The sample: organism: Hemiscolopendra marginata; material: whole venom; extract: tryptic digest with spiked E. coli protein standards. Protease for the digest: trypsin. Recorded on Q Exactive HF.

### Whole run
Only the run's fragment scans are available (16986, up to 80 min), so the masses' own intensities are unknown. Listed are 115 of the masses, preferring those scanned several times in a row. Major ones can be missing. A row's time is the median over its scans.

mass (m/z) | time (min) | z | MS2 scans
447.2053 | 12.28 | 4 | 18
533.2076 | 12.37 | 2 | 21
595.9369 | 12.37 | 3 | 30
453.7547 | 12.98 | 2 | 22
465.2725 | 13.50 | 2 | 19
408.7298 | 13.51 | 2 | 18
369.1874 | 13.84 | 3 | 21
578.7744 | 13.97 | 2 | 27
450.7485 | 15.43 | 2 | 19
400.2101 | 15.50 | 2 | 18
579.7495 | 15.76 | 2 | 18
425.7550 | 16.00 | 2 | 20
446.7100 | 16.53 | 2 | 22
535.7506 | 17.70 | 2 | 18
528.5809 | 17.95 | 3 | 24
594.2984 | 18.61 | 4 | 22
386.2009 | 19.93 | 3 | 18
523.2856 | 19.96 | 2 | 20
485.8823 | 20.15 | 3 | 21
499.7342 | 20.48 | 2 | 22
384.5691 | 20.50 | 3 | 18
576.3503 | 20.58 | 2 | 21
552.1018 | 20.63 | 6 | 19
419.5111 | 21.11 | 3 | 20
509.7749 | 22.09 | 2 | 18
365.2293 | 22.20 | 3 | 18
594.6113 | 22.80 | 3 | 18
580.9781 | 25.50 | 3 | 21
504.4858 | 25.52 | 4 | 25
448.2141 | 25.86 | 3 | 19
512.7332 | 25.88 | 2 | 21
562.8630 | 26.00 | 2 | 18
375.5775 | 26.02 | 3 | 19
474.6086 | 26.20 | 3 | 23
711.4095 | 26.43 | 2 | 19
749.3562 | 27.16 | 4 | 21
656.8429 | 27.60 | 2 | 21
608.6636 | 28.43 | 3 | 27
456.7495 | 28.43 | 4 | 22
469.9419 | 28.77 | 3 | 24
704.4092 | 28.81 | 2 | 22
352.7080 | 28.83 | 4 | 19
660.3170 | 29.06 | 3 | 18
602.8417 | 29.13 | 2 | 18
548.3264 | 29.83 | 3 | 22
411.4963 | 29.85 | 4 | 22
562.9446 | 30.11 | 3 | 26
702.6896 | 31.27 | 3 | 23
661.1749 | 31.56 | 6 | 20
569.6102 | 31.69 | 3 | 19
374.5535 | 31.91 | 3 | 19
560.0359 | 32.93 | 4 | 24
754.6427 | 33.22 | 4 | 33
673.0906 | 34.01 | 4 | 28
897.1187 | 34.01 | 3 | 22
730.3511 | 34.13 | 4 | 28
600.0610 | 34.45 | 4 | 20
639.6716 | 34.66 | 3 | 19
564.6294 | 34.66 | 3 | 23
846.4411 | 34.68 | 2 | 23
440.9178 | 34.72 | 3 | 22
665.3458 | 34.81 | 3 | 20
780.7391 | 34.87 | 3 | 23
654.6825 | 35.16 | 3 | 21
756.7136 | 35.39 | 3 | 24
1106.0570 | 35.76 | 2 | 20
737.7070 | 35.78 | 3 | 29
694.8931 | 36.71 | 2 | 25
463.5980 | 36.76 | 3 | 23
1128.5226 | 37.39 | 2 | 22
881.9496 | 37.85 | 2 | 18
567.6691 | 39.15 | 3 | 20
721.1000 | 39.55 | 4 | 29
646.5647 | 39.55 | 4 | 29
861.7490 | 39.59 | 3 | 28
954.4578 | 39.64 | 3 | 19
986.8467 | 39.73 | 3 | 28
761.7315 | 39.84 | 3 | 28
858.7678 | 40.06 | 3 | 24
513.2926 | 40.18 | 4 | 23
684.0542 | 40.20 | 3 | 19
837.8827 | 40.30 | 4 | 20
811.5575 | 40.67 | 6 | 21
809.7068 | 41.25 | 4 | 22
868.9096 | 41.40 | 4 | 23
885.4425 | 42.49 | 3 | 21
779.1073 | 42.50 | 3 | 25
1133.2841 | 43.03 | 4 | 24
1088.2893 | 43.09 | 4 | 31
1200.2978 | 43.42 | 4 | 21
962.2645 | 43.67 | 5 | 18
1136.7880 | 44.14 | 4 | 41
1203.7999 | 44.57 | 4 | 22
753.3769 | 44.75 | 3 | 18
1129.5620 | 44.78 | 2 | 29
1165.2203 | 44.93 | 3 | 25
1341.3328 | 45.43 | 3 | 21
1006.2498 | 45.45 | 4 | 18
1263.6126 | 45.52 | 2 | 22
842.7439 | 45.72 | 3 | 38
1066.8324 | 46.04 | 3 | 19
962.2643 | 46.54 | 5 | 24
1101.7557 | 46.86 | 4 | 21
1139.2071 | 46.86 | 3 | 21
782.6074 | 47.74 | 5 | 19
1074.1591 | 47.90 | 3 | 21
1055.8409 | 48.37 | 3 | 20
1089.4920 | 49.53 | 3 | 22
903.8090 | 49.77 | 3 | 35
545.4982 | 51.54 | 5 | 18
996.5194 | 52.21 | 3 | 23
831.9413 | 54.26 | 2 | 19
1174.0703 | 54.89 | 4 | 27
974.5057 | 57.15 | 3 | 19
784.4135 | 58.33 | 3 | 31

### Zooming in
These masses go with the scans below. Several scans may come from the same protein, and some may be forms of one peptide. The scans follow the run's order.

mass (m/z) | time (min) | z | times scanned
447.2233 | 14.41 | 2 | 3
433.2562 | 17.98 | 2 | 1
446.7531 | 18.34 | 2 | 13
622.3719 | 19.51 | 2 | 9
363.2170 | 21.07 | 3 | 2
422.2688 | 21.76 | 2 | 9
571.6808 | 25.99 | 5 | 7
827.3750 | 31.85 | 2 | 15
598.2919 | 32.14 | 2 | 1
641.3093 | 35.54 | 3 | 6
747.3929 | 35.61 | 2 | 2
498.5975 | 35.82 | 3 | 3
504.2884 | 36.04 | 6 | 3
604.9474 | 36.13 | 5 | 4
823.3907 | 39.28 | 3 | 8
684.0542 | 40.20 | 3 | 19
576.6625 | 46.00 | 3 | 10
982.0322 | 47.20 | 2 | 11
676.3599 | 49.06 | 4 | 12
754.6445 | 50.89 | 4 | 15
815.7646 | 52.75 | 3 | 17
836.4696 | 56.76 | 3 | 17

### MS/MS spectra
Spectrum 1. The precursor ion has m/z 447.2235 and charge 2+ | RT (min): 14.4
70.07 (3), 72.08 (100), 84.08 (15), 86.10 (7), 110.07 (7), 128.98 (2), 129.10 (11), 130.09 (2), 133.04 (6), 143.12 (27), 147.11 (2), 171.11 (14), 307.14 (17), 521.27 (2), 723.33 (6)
Labelled peaks:
147.11,y1
307.14,y2
521.27,y4
723.33,y6
171.11,b2
129.10,y1-H2O
130.09,y1-NH3
143.12,a2
72.08,imm. V
84.08,imm. K-NH3
86.10,imm. L/I
133.04,imm. C(cam)
Suggested sequence: VASDTIC(+57.02)K
Match confidence: 99%
Other possibilities: none close
Protein: SLPTX11 (A0A646QE17, Hemiscolopendra marginata)

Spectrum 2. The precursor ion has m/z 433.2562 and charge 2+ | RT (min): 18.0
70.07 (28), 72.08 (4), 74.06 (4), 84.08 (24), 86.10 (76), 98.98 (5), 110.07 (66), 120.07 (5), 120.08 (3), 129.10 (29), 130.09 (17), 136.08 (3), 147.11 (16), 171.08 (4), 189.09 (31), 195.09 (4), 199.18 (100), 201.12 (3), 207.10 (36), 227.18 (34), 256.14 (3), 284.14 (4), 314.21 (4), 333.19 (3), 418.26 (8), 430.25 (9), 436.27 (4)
Labelled peaks:
147.11,y1
333.19,y2
430.25,y3
195.09,b2
436.27,b4
129.10,y1-H2O
130.09,y1-NH3
418.26,b4-H2O
256.14,int(PW-CO)
284.14,int(PW)
70.07,imm. P
84.08,imm. K-NH3
86.10,imm. L/I
110.07,imm. H
Suggested sequence: HGKLPWK
Match confidence: 98%
Other possibilities: none close
Protein: Scol-GGT (A0A646QD69, Hemiscolopendra marginata)

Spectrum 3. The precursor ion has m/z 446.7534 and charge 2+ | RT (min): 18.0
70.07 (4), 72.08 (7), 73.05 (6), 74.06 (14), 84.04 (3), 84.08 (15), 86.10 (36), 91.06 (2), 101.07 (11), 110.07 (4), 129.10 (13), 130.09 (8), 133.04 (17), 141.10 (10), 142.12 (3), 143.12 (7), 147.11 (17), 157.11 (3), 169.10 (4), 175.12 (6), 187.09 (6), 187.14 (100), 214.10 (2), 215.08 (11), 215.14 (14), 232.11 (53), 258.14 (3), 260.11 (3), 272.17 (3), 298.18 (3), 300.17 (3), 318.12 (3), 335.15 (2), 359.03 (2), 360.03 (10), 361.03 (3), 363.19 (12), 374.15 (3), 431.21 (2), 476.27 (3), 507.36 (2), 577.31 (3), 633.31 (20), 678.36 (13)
Labelled peaks:
147.11,y1
363.19,y3
476.27,y4
577.31,y5
678.36,y6
215.14,b2
129.10,y1-H2O
130.09,y1-NH3
258.14,y2-H2O
298.18,b3-H2O
74.06,a1
187.14,a2
84.04,imm. E-H2O
84.08,imm. K-NH3
86.10,imm. L/I
Suggested sequence: TLTTISEK
Match confidence: 99%
Other possibilities: none close
Protein: Scol-GGT (A0A646QD69, Hemiscolopendra marginata)

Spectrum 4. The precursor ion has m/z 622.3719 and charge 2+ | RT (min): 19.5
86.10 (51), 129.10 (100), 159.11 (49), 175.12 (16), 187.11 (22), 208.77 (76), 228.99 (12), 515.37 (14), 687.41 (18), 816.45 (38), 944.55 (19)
Labelled peaks:
175.12,y1
515.37,y4
687.41,y6
816.45,y7
944.55,y8
187.11,b2
159.11,a2
86.10,imm. L/I
Suggested sequence: SVLKEGDIVKR
Match confidence: 99%
Other possibilities: none close
Protein: Scol-GGT (A0A646QD69, Hemiscolopendra marginata)

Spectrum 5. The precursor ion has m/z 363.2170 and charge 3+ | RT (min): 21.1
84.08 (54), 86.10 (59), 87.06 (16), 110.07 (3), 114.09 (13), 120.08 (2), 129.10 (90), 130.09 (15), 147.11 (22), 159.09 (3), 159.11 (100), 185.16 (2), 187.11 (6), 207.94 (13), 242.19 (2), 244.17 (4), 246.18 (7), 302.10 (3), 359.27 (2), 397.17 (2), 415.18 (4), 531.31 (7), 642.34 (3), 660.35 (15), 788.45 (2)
Compared with scan 4, this peptide measures about 156.10 Da lighter. Shared peaks include that scan's b2. Moved by the same mass: scan 4's y4 to 359.27 (y3 here), y6 to 531.31 (y5 here), y7 to 660.35 (y6 here), y8 to 788.45 (y7 here).
Labelled peaks:
147.11,y1
246.18,y2
359.27,y3
531.31,y5
660.35,y6
788.45,y7
187.11,b2
129.10,y1-H2O
130.09,y1-NH3
642.34,y6-H2O
159.11,a2
242.19,int(LK)
302.10,int(EGD)
415.18,int(EGDI)
84.08,imm. K-NH3
86.10,imm. L/I
Suggested sequence: SVLKEGDIVK
Match confidence: 99%
Other possibilities: none close
Protein: Scol-GGT (A0A646QD69, Hemiscolopendra marginata)

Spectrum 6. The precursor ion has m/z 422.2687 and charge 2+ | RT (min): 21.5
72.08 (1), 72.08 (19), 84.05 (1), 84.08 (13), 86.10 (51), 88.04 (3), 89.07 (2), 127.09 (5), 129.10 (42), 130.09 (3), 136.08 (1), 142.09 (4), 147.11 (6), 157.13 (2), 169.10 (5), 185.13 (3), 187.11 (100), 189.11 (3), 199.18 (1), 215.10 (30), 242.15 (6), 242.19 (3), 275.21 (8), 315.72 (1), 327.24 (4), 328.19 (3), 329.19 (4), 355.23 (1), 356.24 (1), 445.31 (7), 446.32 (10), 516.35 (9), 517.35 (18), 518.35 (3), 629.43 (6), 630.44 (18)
Labelled peaks:
147.11,y1
275.21,y2
445.31,y4
516.35,y5
629.43,y6
215.10,b2
328.19,b3
129.10,y1-H2O
130.09,y1-NH3
356.24,y7-NH3 2+
88.04,a1
187.11,a2
157.13,int(LA-CO)
185.13,int(LA)
242.15,int(LAG)
242.19,int(LK)
355.23,int(LAGL)
72.08,imm. V
84.08,imm. K-NH3
86.10,imm. L/I
Suggested sequence: DVLAGLKK
Match confidence: 99%
Other possibilities: none close
Protein: Scol-GGT (A0A646QD69, Hemiscolopendra marginata)

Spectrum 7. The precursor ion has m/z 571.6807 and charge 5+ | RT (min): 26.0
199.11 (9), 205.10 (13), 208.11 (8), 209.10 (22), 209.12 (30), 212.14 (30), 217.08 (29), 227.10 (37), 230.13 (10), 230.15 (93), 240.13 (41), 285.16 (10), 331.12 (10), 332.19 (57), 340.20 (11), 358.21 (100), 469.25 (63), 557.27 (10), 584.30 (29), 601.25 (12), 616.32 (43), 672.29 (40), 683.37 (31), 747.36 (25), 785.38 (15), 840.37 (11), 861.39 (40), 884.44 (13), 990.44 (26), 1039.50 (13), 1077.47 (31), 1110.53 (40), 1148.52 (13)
Labelled peaks:
332.19,y3
469.25,y4
616.32,y5
747.36,y6
861.39,y7
990.44,y8
1077.47,y9
1148.52,y10
230.15,b2
358.21,b3
584.30,b5
683.37,b6
212.14,b2-H2O
340.20,b3-H2O
199.11,int(PE-CO)
217.08,int(SE)
227.10,int(PE)
240.13,int(APA)
331.12,int(SEN)
Suggested sequence: TKQPEVIDAREEAPAAASENMFHGQK
Match confidence: 90%
Other possibilities: none close
Protein: Scol-GGT (A0A646QD69, Hemiscolopendra marginata)

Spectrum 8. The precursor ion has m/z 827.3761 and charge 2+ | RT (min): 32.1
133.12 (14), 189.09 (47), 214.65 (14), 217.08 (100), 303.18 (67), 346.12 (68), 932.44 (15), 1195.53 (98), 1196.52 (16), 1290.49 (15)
Labelled peaks:
303.18,y2
1195.53,y10
217.08,b2
346.12,b3
189.09,a2
Suggested sequence: SEELPSEMGIYDQR
Match confidence: 90%
Other possibilities: none close
Protein: Scol-GGT (A0A646QD69, Hemiscolopendra marginata)

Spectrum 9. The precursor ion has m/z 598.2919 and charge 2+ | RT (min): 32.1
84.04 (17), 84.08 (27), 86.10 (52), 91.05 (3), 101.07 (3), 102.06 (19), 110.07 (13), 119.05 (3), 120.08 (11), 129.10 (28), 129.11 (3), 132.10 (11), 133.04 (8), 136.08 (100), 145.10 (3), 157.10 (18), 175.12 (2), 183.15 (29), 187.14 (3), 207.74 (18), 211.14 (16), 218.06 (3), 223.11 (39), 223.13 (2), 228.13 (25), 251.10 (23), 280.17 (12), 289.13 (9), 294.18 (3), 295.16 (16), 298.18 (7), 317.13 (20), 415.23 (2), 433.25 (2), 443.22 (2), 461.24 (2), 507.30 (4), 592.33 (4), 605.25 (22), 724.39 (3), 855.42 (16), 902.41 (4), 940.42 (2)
Labelled peaks: -
Suggested sequence: unknown

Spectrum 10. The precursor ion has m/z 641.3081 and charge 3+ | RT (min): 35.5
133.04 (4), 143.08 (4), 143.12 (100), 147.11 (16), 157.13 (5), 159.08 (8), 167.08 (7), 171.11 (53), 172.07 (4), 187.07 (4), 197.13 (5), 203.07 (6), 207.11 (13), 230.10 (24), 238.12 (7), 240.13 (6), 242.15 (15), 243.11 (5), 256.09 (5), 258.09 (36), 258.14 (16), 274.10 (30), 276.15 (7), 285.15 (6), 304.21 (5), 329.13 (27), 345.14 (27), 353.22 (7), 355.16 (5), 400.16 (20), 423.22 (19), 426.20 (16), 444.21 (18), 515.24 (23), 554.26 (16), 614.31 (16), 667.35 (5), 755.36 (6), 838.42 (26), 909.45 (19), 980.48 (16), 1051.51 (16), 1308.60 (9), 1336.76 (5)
Labelled peaks:
147.11,y1
276.15,y2
423.22,y3
554.26,y4
667.35,y5
838.42,y7
909.45,y8
980.48,y9
1051.51,y10
1308.60,y12
171.11,b2
242.15,b3
444.21,b5
515.24,b6
614.31,b7
258.14,y2-H2O
426.20,b5-H2O
143.12,a2
143.08,int(AA)
159.08,int(AS)
172.07,int(GN)
187.07,int(DA)
197.13,int(VP)
203.07,int(SD)
230.10,int(PC(+57.02)-CO)
243.11,int(AGN)
256.09,int(ASD-H2O)
258.09,int(PC(+57.02))
274.10,int(ASD)
285.15,int(GNL)
329.13,int(PC(+57.02)A)
345.14,int(ASDA)
400.16,int(PC(+57.02)AA)
133.04,imm. C(cam)
Suggested sequence: AVASDAVPC(+57.02)AAAGNLMFEK
Match confidence: 99%
Other possibilities: none close
Protein: Scol-GGT (A0A646QD69, Hemiscolopendra marginata)

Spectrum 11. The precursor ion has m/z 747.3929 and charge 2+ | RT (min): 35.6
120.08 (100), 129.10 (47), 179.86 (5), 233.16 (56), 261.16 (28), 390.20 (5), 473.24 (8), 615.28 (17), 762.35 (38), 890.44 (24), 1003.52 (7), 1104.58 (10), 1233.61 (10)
Labelled peaks:
615.28,y5
762.35,y6
890.44,y7
1003.52,y8
1104.58,y9
1233.61,y10
261.16,b2
390.20,b3
473.24,b4-H2O
233.16,a2
120.08,imm. F
Suggested sequence: FLETLKFGYGYR
Match confidence: 99%
Other possibilities: none close
Protein: Scol-GGT (A0A646QD69, Hemiscolopendra marginata)

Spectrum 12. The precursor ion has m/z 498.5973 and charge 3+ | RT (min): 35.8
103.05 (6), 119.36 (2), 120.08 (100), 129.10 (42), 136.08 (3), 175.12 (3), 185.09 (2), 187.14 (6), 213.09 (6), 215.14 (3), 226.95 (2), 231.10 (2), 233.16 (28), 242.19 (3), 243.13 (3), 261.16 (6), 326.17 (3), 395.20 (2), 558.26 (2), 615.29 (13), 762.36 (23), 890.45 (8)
The same neutral mass as scan 11, at another charge and at about the same time. Shared peaks include that scan's b2, y5, y6 and y7.
Labelled peaks:
175.12,y1
395.20,y3
558.26,y4
615.29,y5
762.36,y6
890.45,y7
261.16,b2
233.16,a2
187.14,int(TL-CO)
213.09,int(ET-H2O)
215.14,int(TL)
231.10,int(ET)
242.19,int(LK)
243.13,int(LE)
120.08,imm. F
136.08,imm. Y
Suggested sequence: FLETLKFGYGYR
Match confidence: 99%
Other possibilities: none close
Protein: Scol-GGT (A0A646QD69, Hemiscolopendra marginata)

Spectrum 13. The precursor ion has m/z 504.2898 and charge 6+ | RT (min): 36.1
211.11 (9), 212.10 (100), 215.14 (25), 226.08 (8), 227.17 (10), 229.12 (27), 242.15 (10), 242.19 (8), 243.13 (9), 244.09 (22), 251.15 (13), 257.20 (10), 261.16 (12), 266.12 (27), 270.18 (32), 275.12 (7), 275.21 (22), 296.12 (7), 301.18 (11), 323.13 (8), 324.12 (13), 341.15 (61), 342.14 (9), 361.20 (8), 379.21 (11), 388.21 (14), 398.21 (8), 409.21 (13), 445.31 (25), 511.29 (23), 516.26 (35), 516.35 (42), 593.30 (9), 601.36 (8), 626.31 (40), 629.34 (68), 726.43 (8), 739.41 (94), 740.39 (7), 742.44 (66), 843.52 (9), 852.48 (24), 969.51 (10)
Compared with scan 6, the neutral mass is about 2177.17 Da heavier. The peaks in common include scan 6's y2, y4 and y5.
Labelled peaks:
275.21,y2
445.31,y4
516.35,y5
843.52,y8
251.15,b2
388.21,b3
516.26,b4
629.34,b5
742.44,b6
257.20,y2-H2O
726.43,y13-NH3 2+
601.36,a5
242.15,int(LAG)
323.13,int(PNE-H2O)
341.15,int(PNE)
379.21,int(HQL)
Suggested sequence: LHHQLIPNEIEVEPRFPKDVLAGLKK
Match confidence: 90%
Other possibilities: none close
Protein: Scol-GGT (A0A646QD69, Hemiscolopendra marginata)

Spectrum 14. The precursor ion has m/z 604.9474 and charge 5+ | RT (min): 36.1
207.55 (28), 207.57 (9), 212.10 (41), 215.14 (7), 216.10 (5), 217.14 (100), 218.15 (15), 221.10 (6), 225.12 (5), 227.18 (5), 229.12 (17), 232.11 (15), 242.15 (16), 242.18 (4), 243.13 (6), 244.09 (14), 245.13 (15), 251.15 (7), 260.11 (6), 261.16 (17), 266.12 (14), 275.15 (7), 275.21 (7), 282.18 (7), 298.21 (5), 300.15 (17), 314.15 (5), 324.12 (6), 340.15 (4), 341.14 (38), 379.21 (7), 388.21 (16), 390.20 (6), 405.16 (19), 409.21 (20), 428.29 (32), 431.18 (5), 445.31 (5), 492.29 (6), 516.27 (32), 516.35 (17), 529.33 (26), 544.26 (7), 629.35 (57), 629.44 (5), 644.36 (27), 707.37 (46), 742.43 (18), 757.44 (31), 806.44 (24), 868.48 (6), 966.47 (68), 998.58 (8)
The same neutral mass as scan 13, in a different charge state and at about the same time. Shared peaks include that scan's b2, b3, b4, b5, b6, y2, y4 and y5.
Labelled peaks:
275.21,y2
445.31,y4
516.35,y5
629.44,y6
251.15,b2
388.21,b3
516.27,b4
629.35,b5
742.43,b6
428.29,y4-NH3
242.15,int(LAG)
341.14,int(PNE)
379.21,int(HQL)
492.29,int(HQLI)
Suggested sequence: LHHQLIPNEIEVEPRFPKDVLAGLKK
Match confidence: 90%
Other possibilities: none close
Protein: Scol-GGT (A0A646QD69, Hemiscolopendra marginata)

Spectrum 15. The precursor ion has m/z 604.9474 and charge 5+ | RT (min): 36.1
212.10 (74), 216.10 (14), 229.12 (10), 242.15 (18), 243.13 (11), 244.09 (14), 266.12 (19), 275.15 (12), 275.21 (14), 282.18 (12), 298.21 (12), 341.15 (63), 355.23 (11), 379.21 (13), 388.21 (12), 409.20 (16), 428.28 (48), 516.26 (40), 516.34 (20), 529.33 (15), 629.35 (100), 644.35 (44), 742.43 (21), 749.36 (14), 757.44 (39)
The same precursor as scan 14 and at about the same time. Shared peaks include that scan's b3, b4, b5, b6, y2 and y5.
Labelled peaks:
275.21,y2
516.34,y5
388.21,b3
516.26,b4
629.35,b5
742.43,b6
428.28,y4-NH3
242.15,int(LAG)
355.23,int(QLI)
Suggested sequence: LHHQLIPNEIEVEPRFPKDVLAGLKK
Match confidence: 60%
Other possibilities: none close
Protein: Scol-GGT (A0A646QD69, Hemiscolopendra marginata), if the peptide is right

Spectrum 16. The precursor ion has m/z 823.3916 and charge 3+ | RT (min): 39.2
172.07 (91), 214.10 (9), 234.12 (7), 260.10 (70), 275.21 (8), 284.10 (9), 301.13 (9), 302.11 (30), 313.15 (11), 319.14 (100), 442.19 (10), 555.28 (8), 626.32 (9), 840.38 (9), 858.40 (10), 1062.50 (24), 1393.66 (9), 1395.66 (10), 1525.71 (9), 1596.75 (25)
Labelled peaks:
275.21,y2
1393.66,y11
172.07,b2
319.14,b3
301.13,b3-H2O
302.11,b3-NH3
313.15,int(PAGS)
442.19,int(PAGSE)
555.28,int(PAGSEL)
Suggested sequence: NGFPAGSELAMTMVEQEC(+57.02)QIKK
Match confidence: 60%
Other possibilities: none close
Protein: Scol-GGT (A0A646QD69, Hemiscolopendra marginata), if the peptide is right

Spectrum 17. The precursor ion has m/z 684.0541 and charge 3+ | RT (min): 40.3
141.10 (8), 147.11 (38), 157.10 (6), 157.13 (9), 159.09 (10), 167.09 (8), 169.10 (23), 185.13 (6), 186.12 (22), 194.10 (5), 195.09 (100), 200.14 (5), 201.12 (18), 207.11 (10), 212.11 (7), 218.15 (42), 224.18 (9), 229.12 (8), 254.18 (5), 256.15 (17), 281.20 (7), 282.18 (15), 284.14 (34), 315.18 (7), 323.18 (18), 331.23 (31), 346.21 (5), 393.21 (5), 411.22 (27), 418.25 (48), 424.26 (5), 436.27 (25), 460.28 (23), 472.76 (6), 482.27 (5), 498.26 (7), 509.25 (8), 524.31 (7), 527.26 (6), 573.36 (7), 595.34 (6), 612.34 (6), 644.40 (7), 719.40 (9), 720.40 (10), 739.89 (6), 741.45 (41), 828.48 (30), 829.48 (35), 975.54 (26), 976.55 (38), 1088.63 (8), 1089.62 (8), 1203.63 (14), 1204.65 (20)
Against scan 2, the neutral mass is about 1184.64 Da heavier. The peaks in common include scan 2's b2, b4 and y1.
Labelled peaks:
147.11,y1
218.15,y2
331.23,y3
460.28,y4
573.36,y5
644.40,y6
741.45,y7
828.48,y8
975.54,y9
1088.63,y10
195.09,b2
323.18,b3
436.27,b4
719.40,b6
424.26,b7 2+
200.14,y2-H2O
201.12,y2-NH3
418.25,b4-H2O
829.48,b7-H2O
472.76,b8-H2O 2+
1204.65,b10-H2O
167.09,a2
141.10,int(PA-CO)
157.13,int(AI-CO)
169.10,int(PA)
185.13,int(AI)
186.12,int(GK)
229.12,int(DL)
256.15,int(PW-CO)
284.14,int(PW)
315.18,int(WK)
411.22,int(PAIE)
524.31,int(PAIEL)
527.26,int(PWKD)
595.34,int(PAIELA)
159.09,imm. W
Suggested sequence: HGKLPWKDLFSPAIELAK
Match confidence: 99%
Other possibilities: none close
Protein: Scol-GGT (A0A646QD69, Hemiscolopendra marginata)

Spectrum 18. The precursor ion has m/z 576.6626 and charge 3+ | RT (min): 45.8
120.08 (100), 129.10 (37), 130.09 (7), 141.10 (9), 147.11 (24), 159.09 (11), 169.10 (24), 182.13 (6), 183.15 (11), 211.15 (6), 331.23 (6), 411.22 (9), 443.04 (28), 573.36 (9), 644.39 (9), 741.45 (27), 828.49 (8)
Relative to scan 17, this peptide measures about 322.17 Da lighter. Recurring here: that scan's y1, y3, y5, y6, y7 and y8.
Labelled peaks:
147.11,y1
331.23,y3
573.36,y5
644.39,y6
741.45,y7
828.49,y8
211.15,b2
129.10,y1-H2O
130.09,y1-NH3
183.15,a2
141.10,int(PA-CO)
169.10,int(PA)
411.22,int(PAIE)
120.08,imm. F
159.09,imm. W
Suggested sequence: LPWKDLFSPAIELAK
Match confidence: 99%
Other possibilities: none close
Protein: Scol-GGT (A0A646QD69, Hemiscolopendra marginata)

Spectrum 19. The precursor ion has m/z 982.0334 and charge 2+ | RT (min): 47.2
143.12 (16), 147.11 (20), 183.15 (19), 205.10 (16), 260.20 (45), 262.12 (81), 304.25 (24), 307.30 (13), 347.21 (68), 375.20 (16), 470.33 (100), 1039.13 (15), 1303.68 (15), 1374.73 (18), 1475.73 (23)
Labelled peaks:
147.11,y1
260.20,y2
470.33,y4
1303.68,y11
1374.73,y12
205.10,b2
262.12,b3
375.20,b4
1475.73,b14-H2O
347.21,a4
Suggested sequence: FGGILTAEDLANYQPILK
Match confidence: 90%
Other possibilities: none close
Protein: Scol-GGT (A0A646QD69, Hemiscolopendra marginata)

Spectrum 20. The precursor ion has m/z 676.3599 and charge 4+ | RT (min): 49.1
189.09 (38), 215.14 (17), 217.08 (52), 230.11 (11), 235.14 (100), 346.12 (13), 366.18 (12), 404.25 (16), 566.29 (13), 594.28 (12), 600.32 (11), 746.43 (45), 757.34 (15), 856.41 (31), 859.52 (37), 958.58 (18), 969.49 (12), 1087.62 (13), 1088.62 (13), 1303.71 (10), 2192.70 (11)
Labelled peaks:
404.25,y3
746.43,y6
859.52,y7
958.58,y8
1087.62,y9
1303.71,y11
757.34,b6
856.41,b7
969.49,b8
600.32,y10-NH3 2+
235.14,a2
189.09,int(TS)
215.14,int(LT)
217.08,int(SE)
230.11,int(TQ)
346.12,int(SEE)
1088.62,y9 iso1
Suggested sequence: YVDLHEVISELTSEEVITQIKEK
Match confidence: 90%
Other possibilities: none close
Protein: Scol-GGT (A0A646QD69, Hemiscolopendra marginata)

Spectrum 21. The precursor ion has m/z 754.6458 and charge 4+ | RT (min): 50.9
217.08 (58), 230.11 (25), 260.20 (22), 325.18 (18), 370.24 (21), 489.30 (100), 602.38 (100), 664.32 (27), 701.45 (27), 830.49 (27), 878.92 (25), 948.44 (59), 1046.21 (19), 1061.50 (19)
Labelled peaks:
260.20,y2
489.30,y4
602.38,y5
701.45,y6
830.49,y7
948.44,b8
370.24,y3-H2O
217.08,int(SE)
230.11,int(TQ)
Suggested sequence: LGDERYVDLHEVISELTSEEVITQIK
Match confidence: 90%
Other possibilities: none close
Protein: Scol-GGT (A0A646QD69, Hemiscolopendra marginata)

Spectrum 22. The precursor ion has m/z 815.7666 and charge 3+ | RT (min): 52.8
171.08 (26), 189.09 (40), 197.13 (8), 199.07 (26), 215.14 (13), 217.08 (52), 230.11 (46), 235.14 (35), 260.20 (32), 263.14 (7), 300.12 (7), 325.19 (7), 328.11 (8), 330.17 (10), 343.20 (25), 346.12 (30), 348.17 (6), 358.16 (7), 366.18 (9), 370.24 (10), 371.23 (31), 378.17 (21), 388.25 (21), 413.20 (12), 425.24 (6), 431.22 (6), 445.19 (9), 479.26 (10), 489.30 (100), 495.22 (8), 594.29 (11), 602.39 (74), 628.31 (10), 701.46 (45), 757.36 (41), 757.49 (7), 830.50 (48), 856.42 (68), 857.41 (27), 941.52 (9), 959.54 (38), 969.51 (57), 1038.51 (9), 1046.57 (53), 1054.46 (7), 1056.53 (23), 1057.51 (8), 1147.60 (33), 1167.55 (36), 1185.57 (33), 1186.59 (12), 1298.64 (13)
Relative to scan 20, the neutral mass is about 257.13 Da lighter. The peaks in common include that scan's b6, b7 and b8. Moved by the same mass: scan 20's y6 to 489.30 (y4 here), y7 to 602.39 (y5 here), y8 to 701.46 (y6 here), y9 to 830.50 (y7 here), y11 to 1046.57 (y9 here).
Labelled peaks:
260.20,y2
388.25,y3
489.30,y4
602.39,y5
701.46,y6
830.50,y7
959.54,y8
1046.57,y9
1147.60,y10
263.14,b2
378.17,b3
628.31,b5
757.36,b6
856.42,b7
969.51,b8
1056.53,b9
1185.57,b10
1298.64,b11
370.24,y3-H2O
371.23,y3-NH3
941.52,y8-H2O
1038.51,b9-H2O
1167.55,b10-H2O
235.14,a2
171.08,int(TS-H2O)
189.09,int(TS)
197.13,int(LT-H2O)
199.07,int(SE-H2O)
215.14,int(LT)
217.08,int(SE)
230.11,int(TQ)
325.19,int(ITQ-H2O)
328.11,int(SEE-H2O)
330.17,int(ISE)
343.20,int(ITQ)
346.12,int(SEE)
358.16,int(EEV)
366.18,int(DLH)
431.22,int(SELT)
445.19,int(SEEV)
479.26,int(LHEV)
495.22,int(DLHE)
Suggested sequence: YVDLHEVISELTSEEVITQIK
Match confidence: 99%
Other possibilities: none close
Protein: Scol-GGT (A0A646QD69, Hemiscolopendra marginata)

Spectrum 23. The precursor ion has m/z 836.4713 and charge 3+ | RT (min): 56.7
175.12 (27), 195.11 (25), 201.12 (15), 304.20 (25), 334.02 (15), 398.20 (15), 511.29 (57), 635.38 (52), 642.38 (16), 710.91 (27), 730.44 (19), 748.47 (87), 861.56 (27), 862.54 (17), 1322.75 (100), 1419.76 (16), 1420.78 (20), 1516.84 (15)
Labelled peaks:
175.12,y1
635.38,y5
748.47,y6
861.56,y7
1322.75,y12
1516.84,y14
201.12,b2
642.38,b7
511.29,b6-H2O
195.11,int(PP)
Suggested sequence: LSGGLTLYSVPPPGSGYILSFILR
Match confidence: 90%
Other possibilities: none close
Protein: Scol-GGT (A0A646QD69, Hemiscolopendra marginata)

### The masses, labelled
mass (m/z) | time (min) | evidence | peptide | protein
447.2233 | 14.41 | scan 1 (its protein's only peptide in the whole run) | VASDTIC(+57.02)K | SLPTX11 (A0A646QE17) (rests on one peptide)
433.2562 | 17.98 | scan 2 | HGKLPWK | Scol-GGT (A0A646QD69)
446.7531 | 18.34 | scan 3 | TLTTISEK | Scol-GGT (A0A646QD69)
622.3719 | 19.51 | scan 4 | SVLKEGDIVKR | Scol-GGT (A0A646QD69)
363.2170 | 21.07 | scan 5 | SVLKEGDIVK | Scol-GGT (A0A646QD69)
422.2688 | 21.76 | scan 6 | DVLAGLKK | Scol-GGT (A0A646QD69)
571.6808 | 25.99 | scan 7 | TKQPEVIDAREEAPAAASENMFHGQK | Scol-GGT (A0A646QD69)
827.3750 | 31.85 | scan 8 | SEELPSEMGIYDQR | Scol-GGT (A0A646QD69)
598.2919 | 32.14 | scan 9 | unknown | -
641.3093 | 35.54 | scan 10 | AVASDAVPC(+57.02)AAAGNLMFEK | Scol-GGT (A0A646QD69)
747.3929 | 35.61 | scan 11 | FLETLKFGYGYR | Scol-GGT (A0A646QD69)
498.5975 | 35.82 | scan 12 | FLETLKFGYGYR | Scol-GGT (A0A646QD69)
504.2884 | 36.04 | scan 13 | LHHQLIPNEIEVEPRFPKDVLAGLKK | Scol-GGT (A0A646QD69)
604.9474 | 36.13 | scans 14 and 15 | LHHQLIPNEIEVEPRFPKDVLAGLKK | Scol-GGT (A0A646QD69)
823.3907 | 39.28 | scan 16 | NGFPAGSELAMTMVEQEC(+57.02)QIKK (uncertain) | Scol-GGT (A0A646QD69), if the peptide is right
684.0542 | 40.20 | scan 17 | HGKLPWKDLFSPAIELAK | Scol-GGT (A0A646QD69)
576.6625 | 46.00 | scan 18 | LPWKDLFSPAIELAK | Scol-GGT (A0A646QD69)
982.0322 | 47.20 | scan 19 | FGGILTAEDLANYQPILK | Scol-GGT (A0A646QD69)
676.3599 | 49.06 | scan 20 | YVDLHEVISELTSEEVITQIKEK | Scol-GGT (A0A646QD69)
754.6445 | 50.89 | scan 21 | LGDERYVDLHEVISELTSEEVITQIK | Scol-GGT (A0A646QD69)
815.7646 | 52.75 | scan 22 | YVDLHEVISELTSEEVITQIK | Scol-GGT (A0A646QD69)
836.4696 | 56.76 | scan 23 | LSGGLTLYSVPPPGSGYILSFILR | Scol-GGT (A0A646QD69)

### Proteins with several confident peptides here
- Scans 2, 3, 4, 5, 6, 7, 8, 10, 11, 12, 13, 14, 17, 18, 19, 20, 21, 22 and 23: 17 peptides of Scol-GGT (A0A646QD69, Hemiscolopendra marginata). These scans cover residues 27-59, 97-122, 148-165, 202-212, 218-225, 246-263, 270-293, 318-329, 332-359 and 505-530 of its 572 residues. Scans 15 and 16 may belong here too.